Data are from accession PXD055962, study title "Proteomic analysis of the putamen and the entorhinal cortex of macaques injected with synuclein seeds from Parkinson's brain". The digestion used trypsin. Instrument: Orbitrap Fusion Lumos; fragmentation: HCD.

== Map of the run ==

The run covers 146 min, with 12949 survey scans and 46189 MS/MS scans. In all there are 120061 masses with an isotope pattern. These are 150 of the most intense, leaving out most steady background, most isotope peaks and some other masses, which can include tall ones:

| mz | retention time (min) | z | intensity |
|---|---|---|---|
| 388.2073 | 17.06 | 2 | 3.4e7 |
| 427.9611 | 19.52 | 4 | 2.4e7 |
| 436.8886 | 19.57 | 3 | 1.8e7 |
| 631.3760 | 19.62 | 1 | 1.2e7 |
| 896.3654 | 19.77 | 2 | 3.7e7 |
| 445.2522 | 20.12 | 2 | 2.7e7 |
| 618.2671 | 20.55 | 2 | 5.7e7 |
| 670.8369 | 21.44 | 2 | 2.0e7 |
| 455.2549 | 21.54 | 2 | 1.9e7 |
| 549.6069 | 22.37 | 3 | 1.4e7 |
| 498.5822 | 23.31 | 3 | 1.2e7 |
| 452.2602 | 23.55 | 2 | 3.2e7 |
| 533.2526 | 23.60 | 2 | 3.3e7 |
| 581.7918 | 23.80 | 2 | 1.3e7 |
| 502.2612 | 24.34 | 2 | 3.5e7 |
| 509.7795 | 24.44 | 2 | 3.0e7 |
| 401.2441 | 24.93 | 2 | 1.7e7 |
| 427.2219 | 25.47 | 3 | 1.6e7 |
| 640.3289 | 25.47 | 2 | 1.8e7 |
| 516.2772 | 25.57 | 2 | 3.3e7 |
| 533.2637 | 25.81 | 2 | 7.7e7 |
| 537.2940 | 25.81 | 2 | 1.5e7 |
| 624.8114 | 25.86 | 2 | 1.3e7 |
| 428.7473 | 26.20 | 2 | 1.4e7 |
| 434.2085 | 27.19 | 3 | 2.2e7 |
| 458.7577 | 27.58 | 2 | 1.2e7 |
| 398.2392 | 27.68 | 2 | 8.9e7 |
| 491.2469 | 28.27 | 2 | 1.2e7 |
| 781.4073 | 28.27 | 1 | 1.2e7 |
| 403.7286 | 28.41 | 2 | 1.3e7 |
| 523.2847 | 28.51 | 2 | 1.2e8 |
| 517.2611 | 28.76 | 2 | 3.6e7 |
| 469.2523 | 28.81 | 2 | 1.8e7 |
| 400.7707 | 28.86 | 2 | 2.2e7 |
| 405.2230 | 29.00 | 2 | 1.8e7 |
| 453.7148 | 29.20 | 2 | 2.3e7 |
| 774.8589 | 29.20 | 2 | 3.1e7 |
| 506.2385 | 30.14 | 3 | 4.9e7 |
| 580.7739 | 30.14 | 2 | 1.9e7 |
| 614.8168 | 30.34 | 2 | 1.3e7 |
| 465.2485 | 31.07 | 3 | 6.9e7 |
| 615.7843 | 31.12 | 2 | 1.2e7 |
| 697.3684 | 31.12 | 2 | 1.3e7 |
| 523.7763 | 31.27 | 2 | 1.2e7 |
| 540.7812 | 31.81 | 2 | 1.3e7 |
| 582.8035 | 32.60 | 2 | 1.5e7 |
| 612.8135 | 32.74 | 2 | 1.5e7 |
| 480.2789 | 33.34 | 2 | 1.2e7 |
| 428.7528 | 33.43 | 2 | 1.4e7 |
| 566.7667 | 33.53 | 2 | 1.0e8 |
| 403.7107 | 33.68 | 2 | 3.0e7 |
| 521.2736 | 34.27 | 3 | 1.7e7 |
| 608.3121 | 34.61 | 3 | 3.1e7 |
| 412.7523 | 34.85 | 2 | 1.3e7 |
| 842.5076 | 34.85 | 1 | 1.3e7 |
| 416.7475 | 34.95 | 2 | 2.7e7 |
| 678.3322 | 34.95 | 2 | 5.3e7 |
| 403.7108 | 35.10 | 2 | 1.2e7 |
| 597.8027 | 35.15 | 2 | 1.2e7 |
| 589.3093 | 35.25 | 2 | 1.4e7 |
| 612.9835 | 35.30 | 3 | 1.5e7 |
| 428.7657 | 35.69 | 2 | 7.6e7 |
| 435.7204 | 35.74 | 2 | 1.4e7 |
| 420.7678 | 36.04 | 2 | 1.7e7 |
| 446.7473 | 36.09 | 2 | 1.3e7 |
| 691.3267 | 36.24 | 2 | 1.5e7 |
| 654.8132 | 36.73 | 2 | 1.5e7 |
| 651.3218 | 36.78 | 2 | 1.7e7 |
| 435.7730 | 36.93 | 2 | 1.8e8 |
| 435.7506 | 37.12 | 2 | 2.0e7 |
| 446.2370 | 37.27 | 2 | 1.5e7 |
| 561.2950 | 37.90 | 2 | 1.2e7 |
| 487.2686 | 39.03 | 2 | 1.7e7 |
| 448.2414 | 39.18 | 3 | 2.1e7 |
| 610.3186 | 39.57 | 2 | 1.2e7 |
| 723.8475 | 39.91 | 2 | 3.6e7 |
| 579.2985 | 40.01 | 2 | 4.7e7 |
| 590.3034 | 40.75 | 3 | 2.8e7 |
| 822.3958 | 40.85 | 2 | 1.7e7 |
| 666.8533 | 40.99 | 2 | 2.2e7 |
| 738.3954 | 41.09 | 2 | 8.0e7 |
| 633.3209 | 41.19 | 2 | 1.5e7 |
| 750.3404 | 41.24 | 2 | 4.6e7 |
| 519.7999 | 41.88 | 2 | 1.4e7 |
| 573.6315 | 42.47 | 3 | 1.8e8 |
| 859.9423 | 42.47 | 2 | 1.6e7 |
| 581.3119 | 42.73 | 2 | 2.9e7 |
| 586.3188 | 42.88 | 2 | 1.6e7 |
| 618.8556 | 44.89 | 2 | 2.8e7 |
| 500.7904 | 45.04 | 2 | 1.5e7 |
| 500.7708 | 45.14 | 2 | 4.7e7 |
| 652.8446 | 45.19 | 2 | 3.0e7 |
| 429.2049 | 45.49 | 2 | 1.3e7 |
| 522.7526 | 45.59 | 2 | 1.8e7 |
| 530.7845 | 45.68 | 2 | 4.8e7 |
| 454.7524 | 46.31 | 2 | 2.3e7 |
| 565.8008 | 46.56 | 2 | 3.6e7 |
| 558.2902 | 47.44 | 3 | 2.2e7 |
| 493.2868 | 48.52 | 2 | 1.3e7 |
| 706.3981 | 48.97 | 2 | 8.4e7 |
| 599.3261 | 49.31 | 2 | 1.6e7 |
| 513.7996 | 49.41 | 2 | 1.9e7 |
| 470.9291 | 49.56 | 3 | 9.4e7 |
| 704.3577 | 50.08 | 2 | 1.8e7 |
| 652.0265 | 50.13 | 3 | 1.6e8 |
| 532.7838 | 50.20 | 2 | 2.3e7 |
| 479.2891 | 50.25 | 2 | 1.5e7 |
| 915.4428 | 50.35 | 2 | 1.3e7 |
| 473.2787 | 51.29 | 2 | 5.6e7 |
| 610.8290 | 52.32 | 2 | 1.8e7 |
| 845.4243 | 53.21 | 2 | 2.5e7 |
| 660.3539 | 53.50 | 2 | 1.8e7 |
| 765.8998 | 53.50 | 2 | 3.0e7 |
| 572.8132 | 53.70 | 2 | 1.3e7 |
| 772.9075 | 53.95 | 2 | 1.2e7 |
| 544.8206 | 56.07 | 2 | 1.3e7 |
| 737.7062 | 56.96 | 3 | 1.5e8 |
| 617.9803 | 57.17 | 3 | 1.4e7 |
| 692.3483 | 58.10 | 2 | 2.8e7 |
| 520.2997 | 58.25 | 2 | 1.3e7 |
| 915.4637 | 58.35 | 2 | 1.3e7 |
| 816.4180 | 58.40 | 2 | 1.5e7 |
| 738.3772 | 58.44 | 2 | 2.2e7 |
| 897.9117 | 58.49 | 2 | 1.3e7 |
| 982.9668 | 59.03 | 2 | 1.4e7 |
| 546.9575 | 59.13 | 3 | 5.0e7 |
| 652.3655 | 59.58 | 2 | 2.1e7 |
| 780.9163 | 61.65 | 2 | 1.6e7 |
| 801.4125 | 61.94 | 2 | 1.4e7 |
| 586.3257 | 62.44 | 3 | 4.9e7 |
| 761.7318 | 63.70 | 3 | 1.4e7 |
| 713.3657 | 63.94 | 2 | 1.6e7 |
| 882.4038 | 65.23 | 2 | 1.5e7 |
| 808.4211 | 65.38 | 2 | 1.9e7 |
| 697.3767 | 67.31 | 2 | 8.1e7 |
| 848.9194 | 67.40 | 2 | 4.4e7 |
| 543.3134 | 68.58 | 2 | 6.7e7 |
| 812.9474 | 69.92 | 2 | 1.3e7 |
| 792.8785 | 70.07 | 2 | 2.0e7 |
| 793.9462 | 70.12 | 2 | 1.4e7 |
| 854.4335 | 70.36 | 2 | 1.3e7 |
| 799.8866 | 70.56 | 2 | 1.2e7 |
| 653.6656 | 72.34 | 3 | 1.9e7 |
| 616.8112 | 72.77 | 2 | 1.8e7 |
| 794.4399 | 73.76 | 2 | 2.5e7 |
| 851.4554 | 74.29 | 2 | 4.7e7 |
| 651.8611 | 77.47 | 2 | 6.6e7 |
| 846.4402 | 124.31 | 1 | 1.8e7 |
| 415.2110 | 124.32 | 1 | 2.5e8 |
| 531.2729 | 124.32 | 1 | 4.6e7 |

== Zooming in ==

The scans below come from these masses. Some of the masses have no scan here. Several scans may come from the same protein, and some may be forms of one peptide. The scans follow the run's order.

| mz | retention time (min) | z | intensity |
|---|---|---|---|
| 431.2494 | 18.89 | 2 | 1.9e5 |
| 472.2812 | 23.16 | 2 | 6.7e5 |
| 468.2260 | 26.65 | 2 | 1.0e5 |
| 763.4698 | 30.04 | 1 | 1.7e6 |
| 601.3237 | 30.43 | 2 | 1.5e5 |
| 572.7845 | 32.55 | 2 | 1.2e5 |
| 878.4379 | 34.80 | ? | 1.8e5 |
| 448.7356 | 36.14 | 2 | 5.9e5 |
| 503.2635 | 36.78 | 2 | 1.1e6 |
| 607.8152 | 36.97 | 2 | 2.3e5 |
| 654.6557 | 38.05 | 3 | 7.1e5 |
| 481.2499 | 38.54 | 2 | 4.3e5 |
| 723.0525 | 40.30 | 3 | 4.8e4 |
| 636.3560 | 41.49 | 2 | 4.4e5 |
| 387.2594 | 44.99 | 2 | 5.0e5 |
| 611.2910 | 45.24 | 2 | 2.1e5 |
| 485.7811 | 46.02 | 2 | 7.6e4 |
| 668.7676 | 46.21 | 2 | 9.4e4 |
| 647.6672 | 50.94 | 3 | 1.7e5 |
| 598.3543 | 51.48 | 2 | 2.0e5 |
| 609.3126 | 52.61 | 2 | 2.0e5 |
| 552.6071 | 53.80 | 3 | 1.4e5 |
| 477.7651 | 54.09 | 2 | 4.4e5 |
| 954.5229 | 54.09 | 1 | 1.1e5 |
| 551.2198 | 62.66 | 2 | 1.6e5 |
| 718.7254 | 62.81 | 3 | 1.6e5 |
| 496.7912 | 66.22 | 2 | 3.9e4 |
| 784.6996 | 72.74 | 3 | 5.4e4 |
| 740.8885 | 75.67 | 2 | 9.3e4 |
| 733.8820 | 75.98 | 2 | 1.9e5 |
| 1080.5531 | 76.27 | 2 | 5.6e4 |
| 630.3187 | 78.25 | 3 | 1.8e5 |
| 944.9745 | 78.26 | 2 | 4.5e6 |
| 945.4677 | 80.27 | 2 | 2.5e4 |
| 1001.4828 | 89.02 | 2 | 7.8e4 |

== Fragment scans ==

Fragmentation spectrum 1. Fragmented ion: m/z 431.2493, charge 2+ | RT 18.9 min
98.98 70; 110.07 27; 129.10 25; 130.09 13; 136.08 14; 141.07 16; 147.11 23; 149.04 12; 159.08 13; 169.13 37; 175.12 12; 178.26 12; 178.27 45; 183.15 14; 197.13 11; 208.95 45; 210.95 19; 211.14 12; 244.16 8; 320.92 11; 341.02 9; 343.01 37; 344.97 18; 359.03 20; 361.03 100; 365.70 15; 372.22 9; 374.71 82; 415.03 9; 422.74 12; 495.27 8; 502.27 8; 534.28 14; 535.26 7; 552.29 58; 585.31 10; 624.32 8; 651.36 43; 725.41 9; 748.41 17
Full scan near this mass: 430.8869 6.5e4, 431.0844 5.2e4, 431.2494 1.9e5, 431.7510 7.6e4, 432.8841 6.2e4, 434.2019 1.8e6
Leading candidate: LPVGPNHK (secure, 99%)
From: NADH dehydrogenase [ubiquinone] 1 alpha subcomplex subunit 7 (NDUFA7, A0A2I3MU59, Papio anubis)
Annotation: 147.11 -> y1, 495.27 -> y4, 552.29 -> y5, 651.36 -> y6, 748.41 -> y7, 374.71 -> y7^2, 211.14 -> b2, 129.10 -> y1-H2O, 130.09 -> y1-NH3, 535.26 -> y5-NH3, 183.15 -> a2, 422.74 -> prec-NH3^2, 110.07 -> immonium H

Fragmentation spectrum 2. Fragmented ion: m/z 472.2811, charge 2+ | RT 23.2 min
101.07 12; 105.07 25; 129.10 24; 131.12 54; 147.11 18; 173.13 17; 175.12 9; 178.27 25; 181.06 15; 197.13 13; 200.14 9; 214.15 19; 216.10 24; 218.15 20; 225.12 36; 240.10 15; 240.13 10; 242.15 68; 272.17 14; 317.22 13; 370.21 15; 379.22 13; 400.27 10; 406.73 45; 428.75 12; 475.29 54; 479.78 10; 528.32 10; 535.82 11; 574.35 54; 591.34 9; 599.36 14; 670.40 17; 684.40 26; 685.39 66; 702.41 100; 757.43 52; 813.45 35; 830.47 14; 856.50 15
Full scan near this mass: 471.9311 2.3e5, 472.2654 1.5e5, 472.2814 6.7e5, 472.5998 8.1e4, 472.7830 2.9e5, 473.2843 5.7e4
Leading candidate: LQQVGTVAK (secure, 99%)
From: Mitochondrial amidoxime reducing component 2 (MTARC2, A0A096MMN6, Papio anubis)
Annotation: 147.11 -> y1, 218.15 -> y2, 317.22 -> y3, 475.29 -> y5, 574.35 -> y6, 702.41 -> y7, 830.47 -> y8, 242.15 -> b2, 370.21 -> b3, 129.10 -> y1-H2O, 200.14 -> y2-H2O, 684.40 -> y7-H2O, 685.39 -> y7-NH3, 813.45 -> y8-NH3, 406.73 -> y8-H2O^2, 225.12 -> b2-NH3, 214.15 -> a2, 101.07 -> immonium Q

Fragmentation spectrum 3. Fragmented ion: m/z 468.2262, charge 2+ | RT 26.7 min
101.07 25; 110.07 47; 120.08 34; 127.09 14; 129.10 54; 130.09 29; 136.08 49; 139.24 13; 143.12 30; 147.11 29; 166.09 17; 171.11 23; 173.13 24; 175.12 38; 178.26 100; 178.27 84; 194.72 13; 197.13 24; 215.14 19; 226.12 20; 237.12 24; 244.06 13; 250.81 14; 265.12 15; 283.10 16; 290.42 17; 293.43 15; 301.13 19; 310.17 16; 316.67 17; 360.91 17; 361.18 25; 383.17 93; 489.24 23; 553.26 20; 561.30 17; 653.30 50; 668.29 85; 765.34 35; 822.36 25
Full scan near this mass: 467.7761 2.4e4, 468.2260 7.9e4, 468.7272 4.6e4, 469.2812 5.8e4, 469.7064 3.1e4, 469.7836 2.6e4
Leading candidate: LGPDDQYK (secure, 99%)
From: Cytochrome c oxidase subunit NDUFA4 (A0A8I5R292, Papio anubis)
Annotation: 147.11 -> y1, 310.17 -> y2, 553.26 -> y4, 668.29 -> y5, 765.34 -> y6, 383.17 -> y6^2, 822.36 -> y7, 171.11 -> b2, 129.10 -> y1-H2O, 130.09 -> y1-NH3, 143.12 -> a2, 101.07 -> immonium Q, 136.08 -> immonium Y

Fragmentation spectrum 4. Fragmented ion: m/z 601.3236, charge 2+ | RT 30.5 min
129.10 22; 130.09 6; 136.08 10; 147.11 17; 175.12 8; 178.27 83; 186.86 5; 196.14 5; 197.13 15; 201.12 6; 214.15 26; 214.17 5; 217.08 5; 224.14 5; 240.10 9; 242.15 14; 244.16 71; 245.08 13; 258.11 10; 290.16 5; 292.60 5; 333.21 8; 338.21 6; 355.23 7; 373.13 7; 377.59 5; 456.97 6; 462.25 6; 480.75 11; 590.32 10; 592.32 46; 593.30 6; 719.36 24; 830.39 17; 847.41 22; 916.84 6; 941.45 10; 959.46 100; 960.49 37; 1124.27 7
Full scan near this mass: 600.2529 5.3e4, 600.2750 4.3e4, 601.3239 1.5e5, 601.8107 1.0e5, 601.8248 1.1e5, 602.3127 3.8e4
Leading candidate: unidentified

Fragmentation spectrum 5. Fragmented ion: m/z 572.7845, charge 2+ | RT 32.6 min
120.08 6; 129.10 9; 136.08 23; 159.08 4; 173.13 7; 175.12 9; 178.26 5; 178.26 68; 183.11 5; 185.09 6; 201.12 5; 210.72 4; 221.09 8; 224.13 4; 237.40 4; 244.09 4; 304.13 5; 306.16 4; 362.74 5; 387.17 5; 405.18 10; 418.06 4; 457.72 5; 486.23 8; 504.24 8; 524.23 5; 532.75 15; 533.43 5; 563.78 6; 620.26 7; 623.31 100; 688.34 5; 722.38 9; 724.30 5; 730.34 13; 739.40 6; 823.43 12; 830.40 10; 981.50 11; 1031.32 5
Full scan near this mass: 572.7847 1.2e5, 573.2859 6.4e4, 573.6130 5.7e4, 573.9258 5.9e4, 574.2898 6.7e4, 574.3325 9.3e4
Leading candidate: YGTTVPYTSR (secure, 99%)
From: MAGUK p55 scaffold protein 2 (MPP2, A0A096P5Y8, Papio anubis)
Annotation: 175.12 -> y1, 623.31 -> y5, 722.38 -> y6, 823.43 -> y7, 981.50 -> y9, 221.09 -> b2, 304.13 -> b3-H2O, 405.18 -> b4-H2O, 504.24 -> b5-H2O, 563.78 -> prec-H2O^2, 159.08 -> int GT, 173.13 -> int TV-CO, 183.11 -> int TV-H2O, 201.12 -> int TV, 136.08 -> immonium Y

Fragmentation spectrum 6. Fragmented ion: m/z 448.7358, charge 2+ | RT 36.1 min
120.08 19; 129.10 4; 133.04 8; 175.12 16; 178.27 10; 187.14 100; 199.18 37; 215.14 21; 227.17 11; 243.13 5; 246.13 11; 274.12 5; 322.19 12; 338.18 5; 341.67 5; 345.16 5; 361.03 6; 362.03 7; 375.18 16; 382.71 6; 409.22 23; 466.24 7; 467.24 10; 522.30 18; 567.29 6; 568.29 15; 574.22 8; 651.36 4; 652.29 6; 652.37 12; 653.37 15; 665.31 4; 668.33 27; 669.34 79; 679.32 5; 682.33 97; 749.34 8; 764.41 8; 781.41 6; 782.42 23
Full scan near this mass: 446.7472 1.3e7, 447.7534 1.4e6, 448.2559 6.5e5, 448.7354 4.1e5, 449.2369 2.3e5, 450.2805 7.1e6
Leading candidate: TIC(+57.02)IAYR (secure, 98%)
From: Calcium-transporting ATPase (ATP2B4, A0A096MSR2, Papio anubis)
Annotation: 175.12 -> y1, 338.18 -> y2, 409.22 -> y3, 522.30 -> y4, 682.33 -> y5, 341.67 -> y5^2, 215.14 -> b2, 665.31 -> y5-NH3, 187.14 -> a2, 246.13 -> int IC(+57.02)-CO, 274.12 -> int IC(+57.02), 345.16 -> int C(+57.02)IA, 133.04 -> immonium C(cam)

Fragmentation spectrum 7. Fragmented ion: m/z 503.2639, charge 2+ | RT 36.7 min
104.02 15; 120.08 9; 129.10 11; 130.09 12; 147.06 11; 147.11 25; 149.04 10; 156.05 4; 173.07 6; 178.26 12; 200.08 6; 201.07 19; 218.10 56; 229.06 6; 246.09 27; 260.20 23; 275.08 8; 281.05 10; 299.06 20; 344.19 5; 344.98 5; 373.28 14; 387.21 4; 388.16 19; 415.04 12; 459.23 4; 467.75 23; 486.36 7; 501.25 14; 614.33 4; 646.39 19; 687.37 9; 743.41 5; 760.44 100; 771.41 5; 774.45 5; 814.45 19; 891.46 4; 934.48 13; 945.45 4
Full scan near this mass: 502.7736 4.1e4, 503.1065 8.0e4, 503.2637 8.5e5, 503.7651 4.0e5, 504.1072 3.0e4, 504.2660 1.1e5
Leading candidate: AC(+71.04)NC(+57.02)LLLK (probable, 90%)
From: phosphopyruvate hydratase (ENO2, A0A096MTX5, Papio anubis)
Annotation: 147.11 -> y1, 260.20 -> y2, 373.28 -> y3, 486.36 -> y4, 646.39 -> y5, 760.44 -> y6, 934.48 -> y7, 467.75 -> y7^2, 246.09 -> b2, 129.10 -> y1-H2O, 130.09 -> y1-NH3, 743.41 -> y6-NH3, 459.23 -> y7-NH3^2, 218.10 -> a2, 275.08 -> int NC(+57.02), 387.21 -> int C(+57.02)LL, 388.16 -> int NC(+57.02)L, 501.25 -> int NC(+57.02)LL

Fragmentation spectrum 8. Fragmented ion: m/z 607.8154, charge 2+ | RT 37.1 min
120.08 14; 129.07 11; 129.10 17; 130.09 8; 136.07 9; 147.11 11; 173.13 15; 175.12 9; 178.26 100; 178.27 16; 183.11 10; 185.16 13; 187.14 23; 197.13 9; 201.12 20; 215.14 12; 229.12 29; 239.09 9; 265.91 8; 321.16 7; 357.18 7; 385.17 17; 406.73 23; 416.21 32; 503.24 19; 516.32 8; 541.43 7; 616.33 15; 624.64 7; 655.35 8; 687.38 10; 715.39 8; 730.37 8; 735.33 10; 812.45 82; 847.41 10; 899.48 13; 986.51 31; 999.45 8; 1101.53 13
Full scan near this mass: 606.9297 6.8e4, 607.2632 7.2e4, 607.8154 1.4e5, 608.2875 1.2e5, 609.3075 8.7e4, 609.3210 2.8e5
Leading candidate: LDSSPVLSPGDK (secure, 99%)
From: non-specific serine/threonine protein kinase (MINK1, A0A096P2H5, Papio anubis)
Annotation: 147.11 -> y1, 416.21 -> y4, 503.24 -> y5, 616.33 -> y6, 715.39 -> y7, 812.45 -> y8, 406.73 -> y8^2, 899.48 -> y9, 986.51 -> y10, 1101.53 -> y11, 229.12 -> b2, 129.10 -> y1-H2O, 130.09 -> y1-NH3, 385.17 -> b4-H2O, 201.12 -> a2, 197.13 -> int PV

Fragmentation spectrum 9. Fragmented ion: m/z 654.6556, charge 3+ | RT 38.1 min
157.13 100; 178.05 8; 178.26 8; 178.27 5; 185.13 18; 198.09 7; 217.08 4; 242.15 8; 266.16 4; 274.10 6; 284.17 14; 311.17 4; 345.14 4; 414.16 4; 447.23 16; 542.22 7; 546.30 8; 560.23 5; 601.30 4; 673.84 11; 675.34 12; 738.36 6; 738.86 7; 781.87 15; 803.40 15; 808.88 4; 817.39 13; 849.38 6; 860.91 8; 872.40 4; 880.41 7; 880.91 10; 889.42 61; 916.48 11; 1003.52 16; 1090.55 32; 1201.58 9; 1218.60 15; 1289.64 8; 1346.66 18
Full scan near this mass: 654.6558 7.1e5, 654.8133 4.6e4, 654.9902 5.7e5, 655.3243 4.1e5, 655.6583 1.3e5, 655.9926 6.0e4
Leading candidate: AIGSASEGAQSSLQEVYHK (secure, 99%)
From: Proteasome subunit alpha type (PSMA5, A0A096MPG3, Papio anubis)
Annotation: 284.17 -> y2, 447.23 -> y3, 546.30 -> y4, 675.34 -> y5, 803.40 -> y6, 916.48 -> y7, 1003.52 -> y8, 1090.55 -> y9, 1218.60 -> y10, 1289.64 -> y11, 1346.66 -> y12, 673.84 -> y12^2, 738.36 -> y13^2, 781.87 -> y14^2, 817.39 -> y15^2, 860.91 -> y16^2, 889.42 -> y17^2, 185.13 -> b2, 242.15 -> b3, 872.40 -> b10, 266.16 -> y2-H2O, 1201.58 -> y10-NH3, 601.30 -> y10-NH3^2, 808.88 -> y15-NH3^2, 880.41 -> y17-H2O^2, 880.91 -> y17-NH3^2, 311.17 -> b4-H2O, 157.13 -> a2, 217.08 -> int SE, 274.10 -> int SEG, 345.14 -> int ASEG, 738.86 -> y13^2 13C

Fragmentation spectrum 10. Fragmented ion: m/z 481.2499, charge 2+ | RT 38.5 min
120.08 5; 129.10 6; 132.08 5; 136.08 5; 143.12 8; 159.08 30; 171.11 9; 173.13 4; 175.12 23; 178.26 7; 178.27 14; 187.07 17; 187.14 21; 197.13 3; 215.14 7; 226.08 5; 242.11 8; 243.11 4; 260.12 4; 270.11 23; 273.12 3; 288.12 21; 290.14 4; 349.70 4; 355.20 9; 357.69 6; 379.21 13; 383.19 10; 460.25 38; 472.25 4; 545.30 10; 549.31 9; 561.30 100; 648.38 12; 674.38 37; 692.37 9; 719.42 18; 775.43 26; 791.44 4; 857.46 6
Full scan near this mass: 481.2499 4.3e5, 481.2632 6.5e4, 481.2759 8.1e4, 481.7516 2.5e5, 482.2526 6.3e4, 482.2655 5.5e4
Leading candidate: DATLTGLDR (secure, 99%)
From: Trifunctional enzyme subunit alpha, mitochondrial (HADHA, A0A096NSI3, Papio anubis)
Annotation: 175.12 -> y1, 290.14 -> y2, 460.25 -> y4, 561.30 -> y5, 674.38 -> y6, 775.43 -> y7, 187.07 -> b2, 288.12 -> b3, 273.12 -> y2-NH3, 379.21 -> y7-H2O^2, 270.11 -> b3-H2O, 383.19 -> b4-H2O, 159.08 -> a2, 260.12 -> a3, 472.25 -> prec-H2O^2, 143.12 -> int GL-CO, 171.11 -> int GL, 187.14 -> int TL-CO, 197.13 -> int TL-H2O, 215.14 -> int TL

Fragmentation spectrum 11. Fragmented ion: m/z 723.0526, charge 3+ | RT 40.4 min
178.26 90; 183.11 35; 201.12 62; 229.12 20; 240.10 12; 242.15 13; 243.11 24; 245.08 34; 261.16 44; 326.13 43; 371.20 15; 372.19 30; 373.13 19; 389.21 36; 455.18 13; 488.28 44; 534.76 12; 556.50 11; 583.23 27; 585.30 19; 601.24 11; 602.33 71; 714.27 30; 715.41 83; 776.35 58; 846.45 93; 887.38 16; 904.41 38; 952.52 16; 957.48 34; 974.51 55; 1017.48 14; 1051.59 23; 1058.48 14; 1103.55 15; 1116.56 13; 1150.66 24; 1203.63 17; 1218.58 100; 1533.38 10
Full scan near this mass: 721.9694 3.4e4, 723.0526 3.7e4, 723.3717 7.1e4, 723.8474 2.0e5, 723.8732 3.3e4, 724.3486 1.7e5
Leading candidate: KNPAVQAGSVVVLQGGEETQR (probable, 90%)
From: Peptidase D (PEPD, A0A2I3MAL4, Papio anubis)
Annotation: 776.35 -> y7, 904.41 -> y8, 1017.48 -> y9, 1116.56 -> y10, 952.52 -> b10, 1051.59 -> b11, 1150.66 -> b12, 887.38 -> y8-NH3
Looks chimeric with: EVDEQMLNVQNK (2+), giving 229.12 -> b2, 261.16 -> y2, 389.21 -> y3, 488.28 -> y4, 601.24 -> b5, 602.33 -> y5, 715.41 -> y6, 846.45 -> y7, 974.51 -> y8, 1058.48 -> b9, 1103.55 -> y9, 1218.58 -> y10

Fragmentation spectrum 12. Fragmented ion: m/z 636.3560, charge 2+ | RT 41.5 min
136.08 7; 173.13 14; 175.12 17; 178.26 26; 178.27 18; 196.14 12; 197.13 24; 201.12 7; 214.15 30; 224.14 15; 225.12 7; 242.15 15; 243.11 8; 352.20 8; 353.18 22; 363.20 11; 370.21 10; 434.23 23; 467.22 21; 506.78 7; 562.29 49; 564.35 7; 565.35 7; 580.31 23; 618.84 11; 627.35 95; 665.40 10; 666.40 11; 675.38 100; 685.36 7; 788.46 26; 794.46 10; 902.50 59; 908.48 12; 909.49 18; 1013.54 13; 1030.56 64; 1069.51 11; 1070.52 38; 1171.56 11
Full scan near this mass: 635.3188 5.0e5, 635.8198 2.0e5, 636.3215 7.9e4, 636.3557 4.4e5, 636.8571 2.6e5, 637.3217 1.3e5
Leading candidate: QLQNIIQATSR (secure, 99%)
From: Desmoplakin (DSP, A0A096NKT3, Papio anubis)
Annotation: 175.12 -> y1, 363.20 -> y3, 434.23 -> y4, 562.29 -> y5, 675.38 -> y6, 788.46 -> y7, 902.50 -> y8, 1030.56 -> y9, 242.15 -> b2, 370.21 -> b3, 1013.54 -> y9-NH3, 506.78 -> y9-H2O^2, 224.14 -> b2-H2O, 225.12 -> b2-NH3, 352.20 -> b3-H2O, 353.18 -> b3-NH3, 467.22 -> b4-NH3, 580.31 -> b5-NH3, 214.15 -> a2, 627.35 -> prec-H2O^2, 243.11 -> int QN

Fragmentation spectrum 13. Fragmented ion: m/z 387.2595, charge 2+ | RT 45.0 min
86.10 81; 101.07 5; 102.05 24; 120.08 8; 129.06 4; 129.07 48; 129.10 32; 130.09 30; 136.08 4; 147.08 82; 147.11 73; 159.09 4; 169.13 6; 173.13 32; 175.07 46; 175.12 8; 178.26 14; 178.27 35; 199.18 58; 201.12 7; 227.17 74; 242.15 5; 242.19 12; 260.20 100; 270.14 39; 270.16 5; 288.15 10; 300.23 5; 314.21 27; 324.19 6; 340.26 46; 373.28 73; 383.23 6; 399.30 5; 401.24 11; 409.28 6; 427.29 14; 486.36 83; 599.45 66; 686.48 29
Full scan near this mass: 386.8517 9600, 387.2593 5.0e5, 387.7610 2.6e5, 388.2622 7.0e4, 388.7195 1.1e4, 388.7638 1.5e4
Leading candidate: SSLIILK (uncertain, 45%); alternatively SSLIIIK (uncertain, 45%); alternatively SSILIIK (outside chance, 5%)
The I/L forms fit the peaks equally well.
From: Proteasome subunit alpha type (PSMA5, A0A096MPG3, Papio anubis)
Annotation for the leading candidate: 147.11 -> y1, 260.20 -> y2, 373.28 -> y3, 486.36 -> y4, 599.45 -> y5, 300.23 -> y5^2, 686.48 -> y6, 175.07 -> b2, 288.15 -> b3, 401.24 -> b4, 129.10 -> y1-H2O, 130.09 -> y1-NH3, 242.19 -> y2-H2O, 270.14 -> b3-H2O, 383.23 -> b4-H2O, 147.08 -> a2, 173.13 -> int SL-CO, 199.18 -> int LI-CO, 201.12 -> int SL, 227.17 -> int LI, 314.21 -> int SLI, 340.26 -> int LII, 427.29 -> int SLII, 86.10 -> immonium L/I

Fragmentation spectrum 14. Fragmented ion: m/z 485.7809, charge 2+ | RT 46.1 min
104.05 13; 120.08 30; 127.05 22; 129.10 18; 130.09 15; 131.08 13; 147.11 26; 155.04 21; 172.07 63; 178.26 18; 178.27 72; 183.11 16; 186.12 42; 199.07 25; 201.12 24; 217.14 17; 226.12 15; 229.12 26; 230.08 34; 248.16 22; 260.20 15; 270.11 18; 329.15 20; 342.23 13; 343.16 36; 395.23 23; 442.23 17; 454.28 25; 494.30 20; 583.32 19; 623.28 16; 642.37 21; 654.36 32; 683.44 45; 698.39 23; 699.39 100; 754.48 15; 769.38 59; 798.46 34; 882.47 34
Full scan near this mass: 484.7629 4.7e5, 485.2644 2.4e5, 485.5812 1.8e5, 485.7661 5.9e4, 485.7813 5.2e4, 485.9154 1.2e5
Leading candidate: DTAPVLGGLK (secure, 99%)
From: Mitochondrial proton/calcium exchanger protein (LETM1, A0A096NFH9, Papio anubis)
Annotation: 147.11 -> y1, 260.20 -> y2, 683.44 -> y7, 342.23 -> y7^2, 754.48 -> y8, 129.10 -> y1-H2O, 130.09 -> y1-NH3, 199.07 -> b2-H2O, 270.11 -> b3-H2O
Looks chimeric with: LDNVMLDAEGHIK (3+), giving 229.12 -> b2, 343.16 -> b3, 442.23 -> b4, 454.28 -> y4, 583.32 -> y5, 654.36 -> y6, 769.38 -> y7, 882.47 -> y8

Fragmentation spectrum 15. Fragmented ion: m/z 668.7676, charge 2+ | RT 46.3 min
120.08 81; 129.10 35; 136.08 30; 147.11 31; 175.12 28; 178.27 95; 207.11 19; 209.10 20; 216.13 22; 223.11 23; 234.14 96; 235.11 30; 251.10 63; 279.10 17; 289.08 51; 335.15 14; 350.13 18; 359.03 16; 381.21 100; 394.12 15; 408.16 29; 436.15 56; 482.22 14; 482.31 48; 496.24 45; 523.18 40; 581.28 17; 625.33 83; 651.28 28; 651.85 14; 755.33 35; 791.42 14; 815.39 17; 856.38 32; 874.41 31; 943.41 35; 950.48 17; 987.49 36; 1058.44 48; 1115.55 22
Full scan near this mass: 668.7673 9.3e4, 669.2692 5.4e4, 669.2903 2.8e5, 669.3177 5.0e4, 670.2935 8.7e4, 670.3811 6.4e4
Leading candidate: DYDSTC(+71.04)VFC(+57.02)R (probable, 90%)
From: Adenosine 5'-monophosphoramidase HINT3 (HINT3, A0A096NY25, Papio anubis)
Annotation: 175.12 -> y1, 335.15 -> y2, 482.22 -> y3, 581.28 -> y4, 755.33 -> y5, 856.38 -> y6, 943.41 -> y7, 1058.44 -> y8, 279.10 -> b2, 394.12 -> b3, 251.10 -> a2, 120.08 -> immonium F, 136.08 -> immonium Y

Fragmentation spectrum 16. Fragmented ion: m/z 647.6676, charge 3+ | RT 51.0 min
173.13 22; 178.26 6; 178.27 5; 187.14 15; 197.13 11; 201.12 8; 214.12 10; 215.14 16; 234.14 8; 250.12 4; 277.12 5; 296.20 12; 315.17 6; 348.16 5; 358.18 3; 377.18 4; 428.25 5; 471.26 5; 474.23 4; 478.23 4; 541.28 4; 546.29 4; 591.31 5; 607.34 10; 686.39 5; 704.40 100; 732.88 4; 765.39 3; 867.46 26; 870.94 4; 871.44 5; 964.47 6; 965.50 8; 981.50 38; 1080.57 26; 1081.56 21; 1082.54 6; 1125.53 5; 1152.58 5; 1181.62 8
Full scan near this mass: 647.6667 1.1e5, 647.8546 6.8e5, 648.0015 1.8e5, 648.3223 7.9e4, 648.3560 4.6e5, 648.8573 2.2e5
Leading candidate: TVFEALQAPAC(+57.02)HE(+14.02)NLVK (outside chance, 35%)
From: Adaptor related protein complex 2 subunit alpha 2 (AP2A2, A0A096MQF0, Papio anubis), if the peptide is right
Annotation: 1081.56 -> y9, 541.28 -> y9^2, 1152.58 -> y10, 732.88 -> y13^2, 870.94 -> y15^2, 201.12 -> b2, 173.13 -> a2, 871.44 -> y15^2 13C

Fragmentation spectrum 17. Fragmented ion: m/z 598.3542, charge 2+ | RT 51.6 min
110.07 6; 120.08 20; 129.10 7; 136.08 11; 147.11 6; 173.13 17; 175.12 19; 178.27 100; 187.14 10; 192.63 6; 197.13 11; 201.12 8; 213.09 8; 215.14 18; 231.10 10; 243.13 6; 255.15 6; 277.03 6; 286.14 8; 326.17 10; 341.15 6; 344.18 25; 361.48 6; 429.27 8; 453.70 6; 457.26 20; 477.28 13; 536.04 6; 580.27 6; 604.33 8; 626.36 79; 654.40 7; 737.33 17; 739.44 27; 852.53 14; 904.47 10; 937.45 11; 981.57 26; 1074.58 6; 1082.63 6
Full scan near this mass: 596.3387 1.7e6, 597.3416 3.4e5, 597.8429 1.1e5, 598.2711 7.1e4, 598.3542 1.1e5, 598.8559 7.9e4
Leading candidate: ITEIIPVTGPR (secure, 99%)
From: Plexin-A4 (PLXNA4, A0A096NEW7, Papio anubis)
Annotation: 175.12 -> y1, 626.36 -> y6, 739.44 -> y7, 852.53 -> y8, 981.57 -> y9, 1082.63 -> y10, 215.14 -> b2, 344.18 -> b3, 457.26 -> b4, 255.15 -> y2-NH3, 197.13 -> b2-H2O, 326.17 -> b3-H2O, 187.14 -> a2, 429.27 -> a4, 173.13 -> int VT-CO, 201.12 -> int VT, 213.09 -> int TE-H2O, 231.10 -> int TE, 243.13 -> int EI

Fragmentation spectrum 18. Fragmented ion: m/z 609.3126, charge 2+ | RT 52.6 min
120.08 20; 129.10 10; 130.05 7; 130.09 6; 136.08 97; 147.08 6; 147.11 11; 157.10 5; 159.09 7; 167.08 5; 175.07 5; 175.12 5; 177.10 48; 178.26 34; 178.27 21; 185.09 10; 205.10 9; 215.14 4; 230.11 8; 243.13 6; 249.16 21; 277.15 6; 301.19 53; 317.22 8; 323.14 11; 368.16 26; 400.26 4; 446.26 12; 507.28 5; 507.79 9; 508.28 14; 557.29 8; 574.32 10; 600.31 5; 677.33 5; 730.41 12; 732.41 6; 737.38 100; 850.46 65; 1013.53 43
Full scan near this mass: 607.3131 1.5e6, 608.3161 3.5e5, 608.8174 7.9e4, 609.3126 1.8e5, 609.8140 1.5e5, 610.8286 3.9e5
Leading candidate: GFYIYQE(+14.02)GVK (uncertain, 50%)
From: Trifunctional enzyme subunit alpha, mitochondrial (HADHA, A0A096NSI3, Papio anubis), if the peptide is right
Annotation: 147.11 -> y1, 446.26 -> y4, 574.32 -> y5, 737.38 -> y6, 850.46 -> y7, 1013.53 -> y8, 205.10 -> b2, 368.16 -> b3, 129.10 -> y1-H2O, 130.09 -> y1-NH3, 557.29 -> y5-NH3, 177.10 -> a2, 600.31 -> prec-H2O^2, 157.10 -> int GV, 249.16 -> int YI-CO, 277.15 -> int YI, 120.08 -> immonium F, 136.08 -> immonium Y

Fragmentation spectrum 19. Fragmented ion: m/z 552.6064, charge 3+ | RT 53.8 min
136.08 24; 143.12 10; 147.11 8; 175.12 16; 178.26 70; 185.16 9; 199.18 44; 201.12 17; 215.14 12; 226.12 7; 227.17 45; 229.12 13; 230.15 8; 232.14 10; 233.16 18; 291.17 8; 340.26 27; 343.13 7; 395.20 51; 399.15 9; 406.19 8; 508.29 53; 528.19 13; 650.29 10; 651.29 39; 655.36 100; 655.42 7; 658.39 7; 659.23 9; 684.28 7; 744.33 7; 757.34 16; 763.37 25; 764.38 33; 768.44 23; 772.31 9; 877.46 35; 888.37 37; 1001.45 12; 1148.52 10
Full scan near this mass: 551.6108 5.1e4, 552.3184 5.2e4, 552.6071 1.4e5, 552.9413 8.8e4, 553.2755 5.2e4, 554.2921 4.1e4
Leading candidate: TKPADDEMLFIYGR (secure, 99%)
From: Acyl-CoA-binding protein (A0A2I3MQM2, Papio anubis)
Annotation: 175.12 -> y1, 232.14 -> y2, 395.20 -> y3, 508.29 -> y4, 655.36 -> y5, 768.44 -> y6, 230.15 -> b2, 757.34 -> b7, 888.37 -> b8, 1001.45 -> b9, 1148.52 -> b10, 399.15 -> int PADD, 528.19 -> int PADDE, 659.23 -> int PADDEM, 136.08 -> immonium Y

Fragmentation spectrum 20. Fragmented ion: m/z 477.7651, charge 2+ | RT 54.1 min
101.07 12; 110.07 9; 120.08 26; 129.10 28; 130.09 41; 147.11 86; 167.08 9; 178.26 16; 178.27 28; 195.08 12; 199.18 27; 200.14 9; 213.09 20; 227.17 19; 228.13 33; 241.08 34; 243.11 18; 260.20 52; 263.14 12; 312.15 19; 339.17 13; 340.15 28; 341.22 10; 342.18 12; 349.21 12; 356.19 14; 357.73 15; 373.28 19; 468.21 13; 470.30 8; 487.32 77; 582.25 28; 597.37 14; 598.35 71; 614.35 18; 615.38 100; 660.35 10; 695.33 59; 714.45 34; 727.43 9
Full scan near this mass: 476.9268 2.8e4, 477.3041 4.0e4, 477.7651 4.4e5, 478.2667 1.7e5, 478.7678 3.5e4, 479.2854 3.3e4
Leading candidate: (-17.03)-QEVQNLIK (secure, 99%)
From: Dihydropyrimidinase like 3 (DPYSL3, A0A2I3LF07, Papio anubis)
Annotation: 147.11 -> y1, 260.20 -> y2, 373.28 -> y3, 487.32 -> y4, 615.38 -> y5, 714.45 -> y6, 357.73 -> y6^2, 241.08 -> b2, 340.15 -> b3, 468.21 -> b4, 582.25 -> b5, 695.33 -> b6, 129.10 -> y1-H2O, 130.09 -> y1-NH3, 470.30 -> y4-NH3, 598.35 -> y5-NH3, 349.21 -> y6-NH3^2, 213.09 -> a2, 312.15 -> a3, 199.18 -> int LI-CO, 200.14 -> int VQ-CO, 227.17 -> int LI, 228.13 -> int VQ, 243.11 -> int QN, 341.22 -> int NLI, 342.18 -> int VQN, 356.19 -> int QNL, 101.07 -> immonium Q

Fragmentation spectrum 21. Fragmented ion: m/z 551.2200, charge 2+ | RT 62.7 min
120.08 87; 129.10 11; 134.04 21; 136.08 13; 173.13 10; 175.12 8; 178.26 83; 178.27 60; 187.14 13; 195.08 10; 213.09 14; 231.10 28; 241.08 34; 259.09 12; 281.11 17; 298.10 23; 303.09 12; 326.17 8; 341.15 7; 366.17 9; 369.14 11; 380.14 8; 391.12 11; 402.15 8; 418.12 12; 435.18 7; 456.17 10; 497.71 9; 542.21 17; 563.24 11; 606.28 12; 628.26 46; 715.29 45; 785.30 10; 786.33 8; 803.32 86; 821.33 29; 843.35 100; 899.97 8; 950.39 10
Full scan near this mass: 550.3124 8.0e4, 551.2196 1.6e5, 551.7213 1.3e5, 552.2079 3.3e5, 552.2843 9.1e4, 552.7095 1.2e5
Leading candidate: EEMDHAPLC(+57.02) (uncertain, 60%)
From: Tropomyosin 3 (A0A2I3MXA4, Papio anubis), if the peptide is right
Annotation: 843.35 -> y7, 259.09 -> b2, 241.08 -> b2-H2O, 231.10 -> a2, 542.21 -> prec-H2O^2

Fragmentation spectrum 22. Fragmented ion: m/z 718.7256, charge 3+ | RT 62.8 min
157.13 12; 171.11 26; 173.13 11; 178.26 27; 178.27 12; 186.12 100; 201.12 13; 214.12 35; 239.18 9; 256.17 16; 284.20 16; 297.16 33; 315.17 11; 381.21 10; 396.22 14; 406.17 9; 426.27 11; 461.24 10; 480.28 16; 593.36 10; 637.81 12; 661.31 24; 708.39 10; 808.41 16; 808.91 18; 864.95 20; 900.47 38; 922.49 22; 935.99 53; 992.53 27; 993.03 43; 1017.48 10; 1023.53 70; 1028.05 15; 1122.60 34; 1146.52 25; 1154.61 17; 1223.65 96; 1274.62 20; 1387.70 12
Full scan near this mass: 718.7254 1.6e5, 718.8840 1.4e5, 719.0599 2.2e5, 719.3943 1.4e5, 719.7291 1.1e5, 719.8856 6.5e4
Leading candidate: VAIAALEVLKEENLAENAEK (secure, 99%)
From: Ornithine aminotransferase (OAT, A0A096NU53, Papio anubis)
Annotation: 461.24 -> y4, 661.31 -> y6, 1017.48 -> y9, 1146.52 -> y10, 1274.62 -> y11, 637.81 -> y11^2, 1387.70 -> y12, 808.41 -> y14^2, 864.95 -> y15^2, 900.47 -> y16^2, 935.99 -> y17^2, 992.53 -> y18^2, 1028.05 -> y19^2, 171.11 -> b2, 284.20 -> b3, 426.27 -> b5, 256.17 -> int AIA, 808.91 -> y14^2 13C, 993.03 -> y18^2 13C

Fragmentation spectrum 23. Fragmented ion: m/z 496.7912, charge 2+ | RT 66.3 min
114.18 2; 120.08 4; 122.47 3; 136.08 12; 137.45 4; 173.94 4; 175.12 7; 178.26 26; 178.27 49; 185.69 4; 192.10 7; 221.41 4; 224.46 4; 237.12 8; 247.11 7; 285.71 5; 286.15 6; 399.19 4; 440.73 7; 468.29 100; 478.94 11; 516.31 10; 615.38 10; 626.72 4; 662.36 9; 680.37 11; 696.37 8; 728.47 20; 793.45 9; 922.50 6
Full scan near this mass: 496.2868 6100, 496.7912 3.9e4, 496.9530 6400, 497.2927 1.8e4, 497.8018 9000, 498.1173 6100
Leading candidate: YTLVDILR (secure, 99%)
From: Clavesin-2 (CLVS2, A0A096MV83, Papio anubis)
Annotation: 175.12 -> y1, 516.31 -> y4, 615.38 -> y5, 728.47 -> y6, 247.11 -> b2-H2O, 237.12 -> a2, 136.08 -> immonium Y

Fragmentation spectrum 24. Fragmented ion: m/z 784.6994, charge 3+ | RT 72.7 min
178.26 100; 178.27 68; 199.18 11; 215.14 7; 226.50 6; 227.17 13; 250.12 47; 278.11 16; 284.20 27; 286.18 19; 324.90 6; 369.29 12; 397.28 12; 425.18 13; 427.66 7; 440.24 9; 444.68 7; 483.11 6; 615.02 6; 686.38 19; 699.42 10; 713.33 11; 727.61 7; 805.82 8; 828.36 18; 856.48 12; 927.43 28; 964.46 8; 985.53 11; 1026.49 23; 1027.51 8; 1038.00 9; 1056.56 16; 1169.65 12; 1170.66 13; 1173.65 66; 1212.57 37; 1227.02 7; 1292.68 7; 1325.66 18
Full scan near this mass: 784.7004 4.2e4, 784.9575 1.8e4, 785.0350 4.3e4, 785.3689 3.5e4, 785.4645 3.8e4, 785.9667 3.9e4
Leading candidate: NYFESTDGLIWVVDSADHQR (probable, 90%)
From: ADP-ribosylation factor-like protein 2 (ARL2, A0A096N6Q0, Papio anubis)
Annotation: 440.24 -> y3, 713.33 -> y6, 828.36 -> y7, 927.43 -> y8, 1026.49 -> y9, 1212.57 -> y10, 1325.66 -> y11, 964.46 -> y17^2, 1038.00 -> y18^2, 278.11 -> b2, 425.18 -> b3, 250.12 -> a2, 284.20 -> int GLI

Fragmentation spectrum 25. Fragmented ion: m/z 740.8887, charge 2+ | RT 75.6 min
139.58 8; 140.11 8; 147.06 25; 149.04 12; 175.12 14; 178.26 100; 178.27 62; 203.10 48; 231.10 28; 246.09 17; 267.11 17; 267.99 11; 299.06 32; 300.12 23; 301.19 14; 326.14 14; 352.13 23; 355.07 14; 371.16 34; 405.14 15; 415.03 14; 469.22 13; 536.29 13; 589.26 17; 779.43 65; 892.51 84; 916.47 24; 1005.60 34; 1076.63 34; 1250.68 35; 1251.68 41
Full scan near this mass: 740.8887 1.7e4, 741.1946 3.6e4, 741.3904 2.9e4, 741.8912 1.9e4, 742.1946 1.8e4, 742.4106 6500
Leading candidate: TEC(+71.04)ALLGFVTDLK (uncertain, 40%)
From: Calcium-transporting ATPase (ATP2B4, A0A096MSR2, Papio anubis), if the peptide is right
Annotation: 779.43 -> y7, 892.51 -> y8, 1005.60 -> y9, 1076.63 -> y10, 1250.68 -> y11, 231.10 -> b2, 405.14 -> b3, 589.26 -> b5, 203.10 -> a2, 246.09 -> int C(+71.04)A, 1251.68 -> y11 13C

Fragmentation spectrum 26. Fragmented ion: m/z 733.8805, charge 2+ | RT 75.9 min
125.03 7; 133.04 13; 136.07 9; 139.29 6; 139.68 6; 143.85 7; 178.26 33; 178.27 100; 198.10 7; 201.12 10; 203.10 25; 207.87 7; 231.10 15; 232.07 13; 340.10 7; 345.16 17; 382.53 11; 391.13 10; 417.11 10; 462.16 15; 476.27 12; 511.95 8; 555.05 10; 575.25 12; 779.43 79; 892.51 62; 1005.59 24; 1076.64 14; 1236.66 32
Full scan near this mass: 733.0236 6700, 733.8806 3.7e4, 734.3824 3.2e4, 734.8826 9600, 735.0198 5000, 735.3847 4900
Leading candidate: TEC(+57.02)ALLGFVTDLK (secure, 99%)
From: Calcium-transporting ATPase (ATP2B4, A0A096MSR2, Papio anubis)
Annotation: 476.27 -> y4, 779.43 -> y7, 892.51 -> y8, 1005.59 -> y9, 1076.64 -> y10, 1236.66 -> y11, 231.10 -> b2, 391.13 -> b3, 462.16 -> b4, 575.25 -> b5, 203.10 -> a2, 201.12 -> int VT, 232.07 -> int C(+57.02)A, 345.16 -> int C(+57.02)AL, 133.04 -> immonium C(cam)

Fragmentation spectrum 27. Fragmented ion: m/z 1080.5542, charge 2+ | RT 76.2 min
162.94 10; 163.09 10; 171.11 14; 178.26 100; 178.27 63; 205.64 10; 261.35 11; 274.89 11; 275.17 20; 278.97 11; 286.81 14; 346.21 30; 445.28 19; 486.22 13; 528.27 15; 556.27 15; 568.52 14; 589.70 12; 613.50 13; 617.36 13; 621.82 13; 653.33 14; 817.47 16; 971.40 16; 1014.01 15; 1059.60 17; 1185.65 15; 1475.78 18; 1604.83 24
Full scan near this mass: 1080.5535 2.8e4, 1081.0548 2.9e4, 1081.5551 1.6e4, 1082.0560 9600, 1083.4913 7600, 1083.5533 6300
Leading candidate: no reliable match

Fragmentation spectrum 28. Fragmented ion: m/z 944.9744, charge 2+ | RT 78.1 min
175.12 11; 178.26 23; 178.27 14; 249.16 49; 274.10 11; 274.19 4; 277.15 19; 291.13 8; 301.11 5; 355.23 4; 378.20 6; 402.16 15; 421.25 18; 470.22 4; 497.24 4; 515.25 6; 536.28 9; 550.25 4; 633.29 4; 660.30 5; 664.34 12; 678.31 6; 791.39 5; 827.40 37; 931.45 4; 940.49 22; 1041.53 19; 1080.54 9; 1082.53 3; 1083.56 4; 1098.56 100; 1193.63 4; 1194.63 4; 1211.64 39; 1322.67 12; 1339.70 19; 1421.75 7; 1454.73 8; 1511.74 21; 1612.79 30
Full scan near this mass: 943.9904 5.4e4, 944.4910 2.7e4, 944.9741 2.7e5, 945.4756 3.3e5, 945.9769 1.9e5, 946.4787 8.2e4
Leading candidate: YITGDQLGTLYQDFVR (secure, 99%)
From: phosphopyruvate hydratase (ENO2, A0A096MTX5, Papio anubis)
Annotation: 175.12 -> y1, 274.19 -> y2, 421.25 -> y3, 536.28 -> y4, 664.34 -> y5, 827.40 -> y6, 940.49 -> y7, 1041.53 -> y8, 1098.56 -> y9, 1211.64 -> y10, 1339.70 -> y11, 1454.73 -> y12, 1511.74 -> y13, 1612.79 -> y14, 277.15 -> b2, 378.20 -> b3, 550.25 -> b5, 678.31 -> b6, 791.39 -> b7, 1080.54 -> y9-H2O, 1193.63 -> y10-H2O, 1322.67 -> y11-NH3, 660.30 -> b6-H2O, 931.45 -> b9-H2O, 249.16 -> a2, 274.10 -> int TGD, 301.11 -> int GDQ, 402.16 -> int TGDQ, 1194.63 -> y10-H2O 13C

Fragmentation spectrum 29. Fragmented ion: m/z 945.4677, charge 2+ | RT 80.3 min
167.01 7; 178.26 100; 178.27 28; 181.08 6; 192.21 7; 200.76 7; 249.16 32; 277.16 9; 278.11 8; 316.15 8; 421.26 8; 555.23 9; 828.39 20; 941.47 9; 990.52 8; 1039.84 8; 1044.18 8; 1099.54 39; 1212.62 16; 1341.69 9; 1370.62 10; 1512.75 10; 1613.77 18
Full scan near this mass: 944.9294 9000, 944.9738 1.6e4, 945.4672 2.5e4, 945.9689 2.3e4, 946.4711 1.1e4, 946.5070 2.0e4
Against scan 28, this peptide measures about 0.99 Da heavier. The peaks in common include that scan's b2 and y3. Moved by the same mass: that scan's y6 to 828.39, y7 to 941.47, y9 to 1099.54, y10 to 1212.62, y13 to 1512.75.
Leading candidate: YITGDQLGTLYQ(+0.98)DFVR (probable, 85%)
From: phosphopyruvate hydratase (ENO2, A0A096MTX5, Papio anubis)
Annotation: 421.26 -> y3, 828.39 -> y6, 941.47 -> y7, 1099.54 -> y9, 1212.62 -> y10, 1512.75 -> y13, 1613.77 -> y14, 277.16 -> b2, 249.16 -> a2

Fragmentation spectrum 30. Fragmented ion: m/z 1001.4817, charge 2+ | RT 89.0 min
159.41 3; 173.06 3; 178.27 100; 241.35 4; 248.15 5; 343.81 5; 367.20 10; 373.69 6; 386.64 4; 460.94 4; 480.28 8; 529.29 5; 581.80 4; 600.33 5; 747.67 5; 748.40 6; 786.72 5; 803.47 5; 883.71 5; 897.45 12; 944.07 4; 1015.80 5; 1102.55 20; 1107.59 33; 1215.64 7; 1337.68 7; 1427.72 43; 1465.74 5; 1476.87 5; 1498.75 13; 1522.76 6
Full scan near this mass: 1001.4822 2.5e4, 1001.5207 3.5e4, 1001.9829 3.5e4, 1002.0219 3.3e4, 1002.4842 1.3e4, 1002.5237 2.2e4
Leading candidate: no confident match

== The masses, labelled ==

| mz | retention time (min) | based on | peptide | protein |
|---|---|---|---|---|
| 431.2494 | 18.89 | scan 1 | LPVGPNHK | NDUFA7 |
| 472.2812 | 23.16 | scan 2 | LQQVGTVAK | MTARC2 |
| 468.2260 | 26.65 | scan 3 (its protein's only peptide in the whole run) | LGPDDQYK | Cytochrome c oxidase subunit NDUFA4 (A0A8I5R292) (rests on one peptide) |
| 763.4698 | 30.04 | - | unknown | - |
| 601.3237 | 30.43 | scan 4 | unknown | - |
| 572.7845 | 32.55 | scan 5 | YGTTVPYTSR | MPP2 |
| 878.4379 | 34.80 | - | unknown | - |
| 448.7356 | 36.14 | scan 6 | TIC(+57.02)IAYR | ATP2B4 |
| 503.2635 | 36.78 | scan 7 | AC(+71.04)NC(+57.02)LLLK | ENO2 |
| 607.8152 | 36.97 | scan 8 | LDSSPVLSPGDK | MINK1 |
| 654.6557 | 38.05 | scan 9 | AIGSASEGAQSSLQEVYHK | PSMA5 |
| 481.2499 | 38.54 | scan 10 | DATLTGLDR | HADHA |
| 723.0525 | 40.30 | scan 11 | KNPAVQAGSVVVLQGGEETQR | PEPD |
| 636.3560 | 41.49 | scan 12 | QLQNIIQATSR | DSP |
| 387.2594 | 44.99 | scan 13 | SSLIILK (I or L uncertain) | PSMA5 |
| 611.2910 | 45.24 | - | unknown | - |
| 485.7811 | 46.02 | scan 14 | DTAPVLGGLK | LETM1 |
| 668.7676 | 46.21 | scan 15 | DYDSTC(+71.04)VFC(+57.02)R | HINT3 |
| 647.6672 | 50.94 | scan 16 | TVFEALQAPAC(+57.02)HE(+14.02)NLVK (only a guess) | AP2A2, if the peptide is right |
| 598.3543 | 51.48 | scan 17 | ITEIIPVTGPR | PLXNA4 |
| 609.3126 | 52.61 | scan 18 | GFYIYQE(+14.02)GVK (only a guess) | HADHA, if the peptide is right |
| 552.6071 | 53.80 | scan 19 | TKPADDEMLFIYGR | Acyl-CoA-binding protein (A0A2I3MQM2) |
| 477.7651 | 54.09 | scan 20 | (-17.03)-QEVQNLIK | DPYSL3 |
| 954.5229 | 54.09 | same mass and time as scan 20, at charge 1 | (-17.03)-QEVQNLIK | DPYSL3 |
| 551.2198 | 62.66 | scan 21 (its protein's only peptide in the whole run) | EEMDHAPLC(+57.02) (uncertain) | Tropomyosin 3 (A0A2I3MXA4), if the peptide is right (rests on one peptide) |
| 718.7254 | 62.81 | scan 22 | VAIAALEVLKEENLAENAEK | OAT |
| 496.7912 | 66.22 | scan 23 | YTLVDILR | CLVS2 |
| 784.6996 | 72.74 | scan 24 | NYFESTDGLIWVVDSADHQR | ARL2 |
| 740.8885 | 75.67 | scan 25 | TEC(+71.04)ALLGFVTDLK (only a guess) | ATP2B4, if the peptide is right |
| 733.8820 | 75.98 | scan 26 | TEC(+57.02)ALLGFVTDLK | ATP2B4 |
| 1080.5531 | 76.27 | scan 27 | unknown | - |
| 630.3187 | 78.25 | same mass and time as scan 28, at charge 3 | YITGDQLGTLYQDFVR | ENO2 |
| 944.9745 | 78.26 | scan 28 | YITGDQLGTLYQDFVR | ENO2 |
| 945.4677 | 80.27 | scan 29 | YITGDQLGTLYQ(+0.98)DFVR | ENO2 |
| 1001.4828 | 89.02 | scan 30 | unknown | - |

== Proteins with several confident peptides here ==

- Scans 6 and 26: 2 peptides of Calcium-transporting ATPase (ATP2B4, A0A096MSR2, Papio anubis). These scans cover residues 535-547 and 637-643 of its 1170 residues. Scan 25 may belong here too.
- Scans 7, 28 and 29: 2 peptides of phosphopyruvate hydratase (ENO2, A0A096MTX5, Papio anubis). These scans cover residues 270-285 and 336-343 of its 434 residues.
- Scans 9 and 13: 2 peptides of Proteasome subunit alpha type (PSMA5, A0A096MPG3, Papio anubis). These scans cover residues 169-187 and 197-203 of its 241 residues.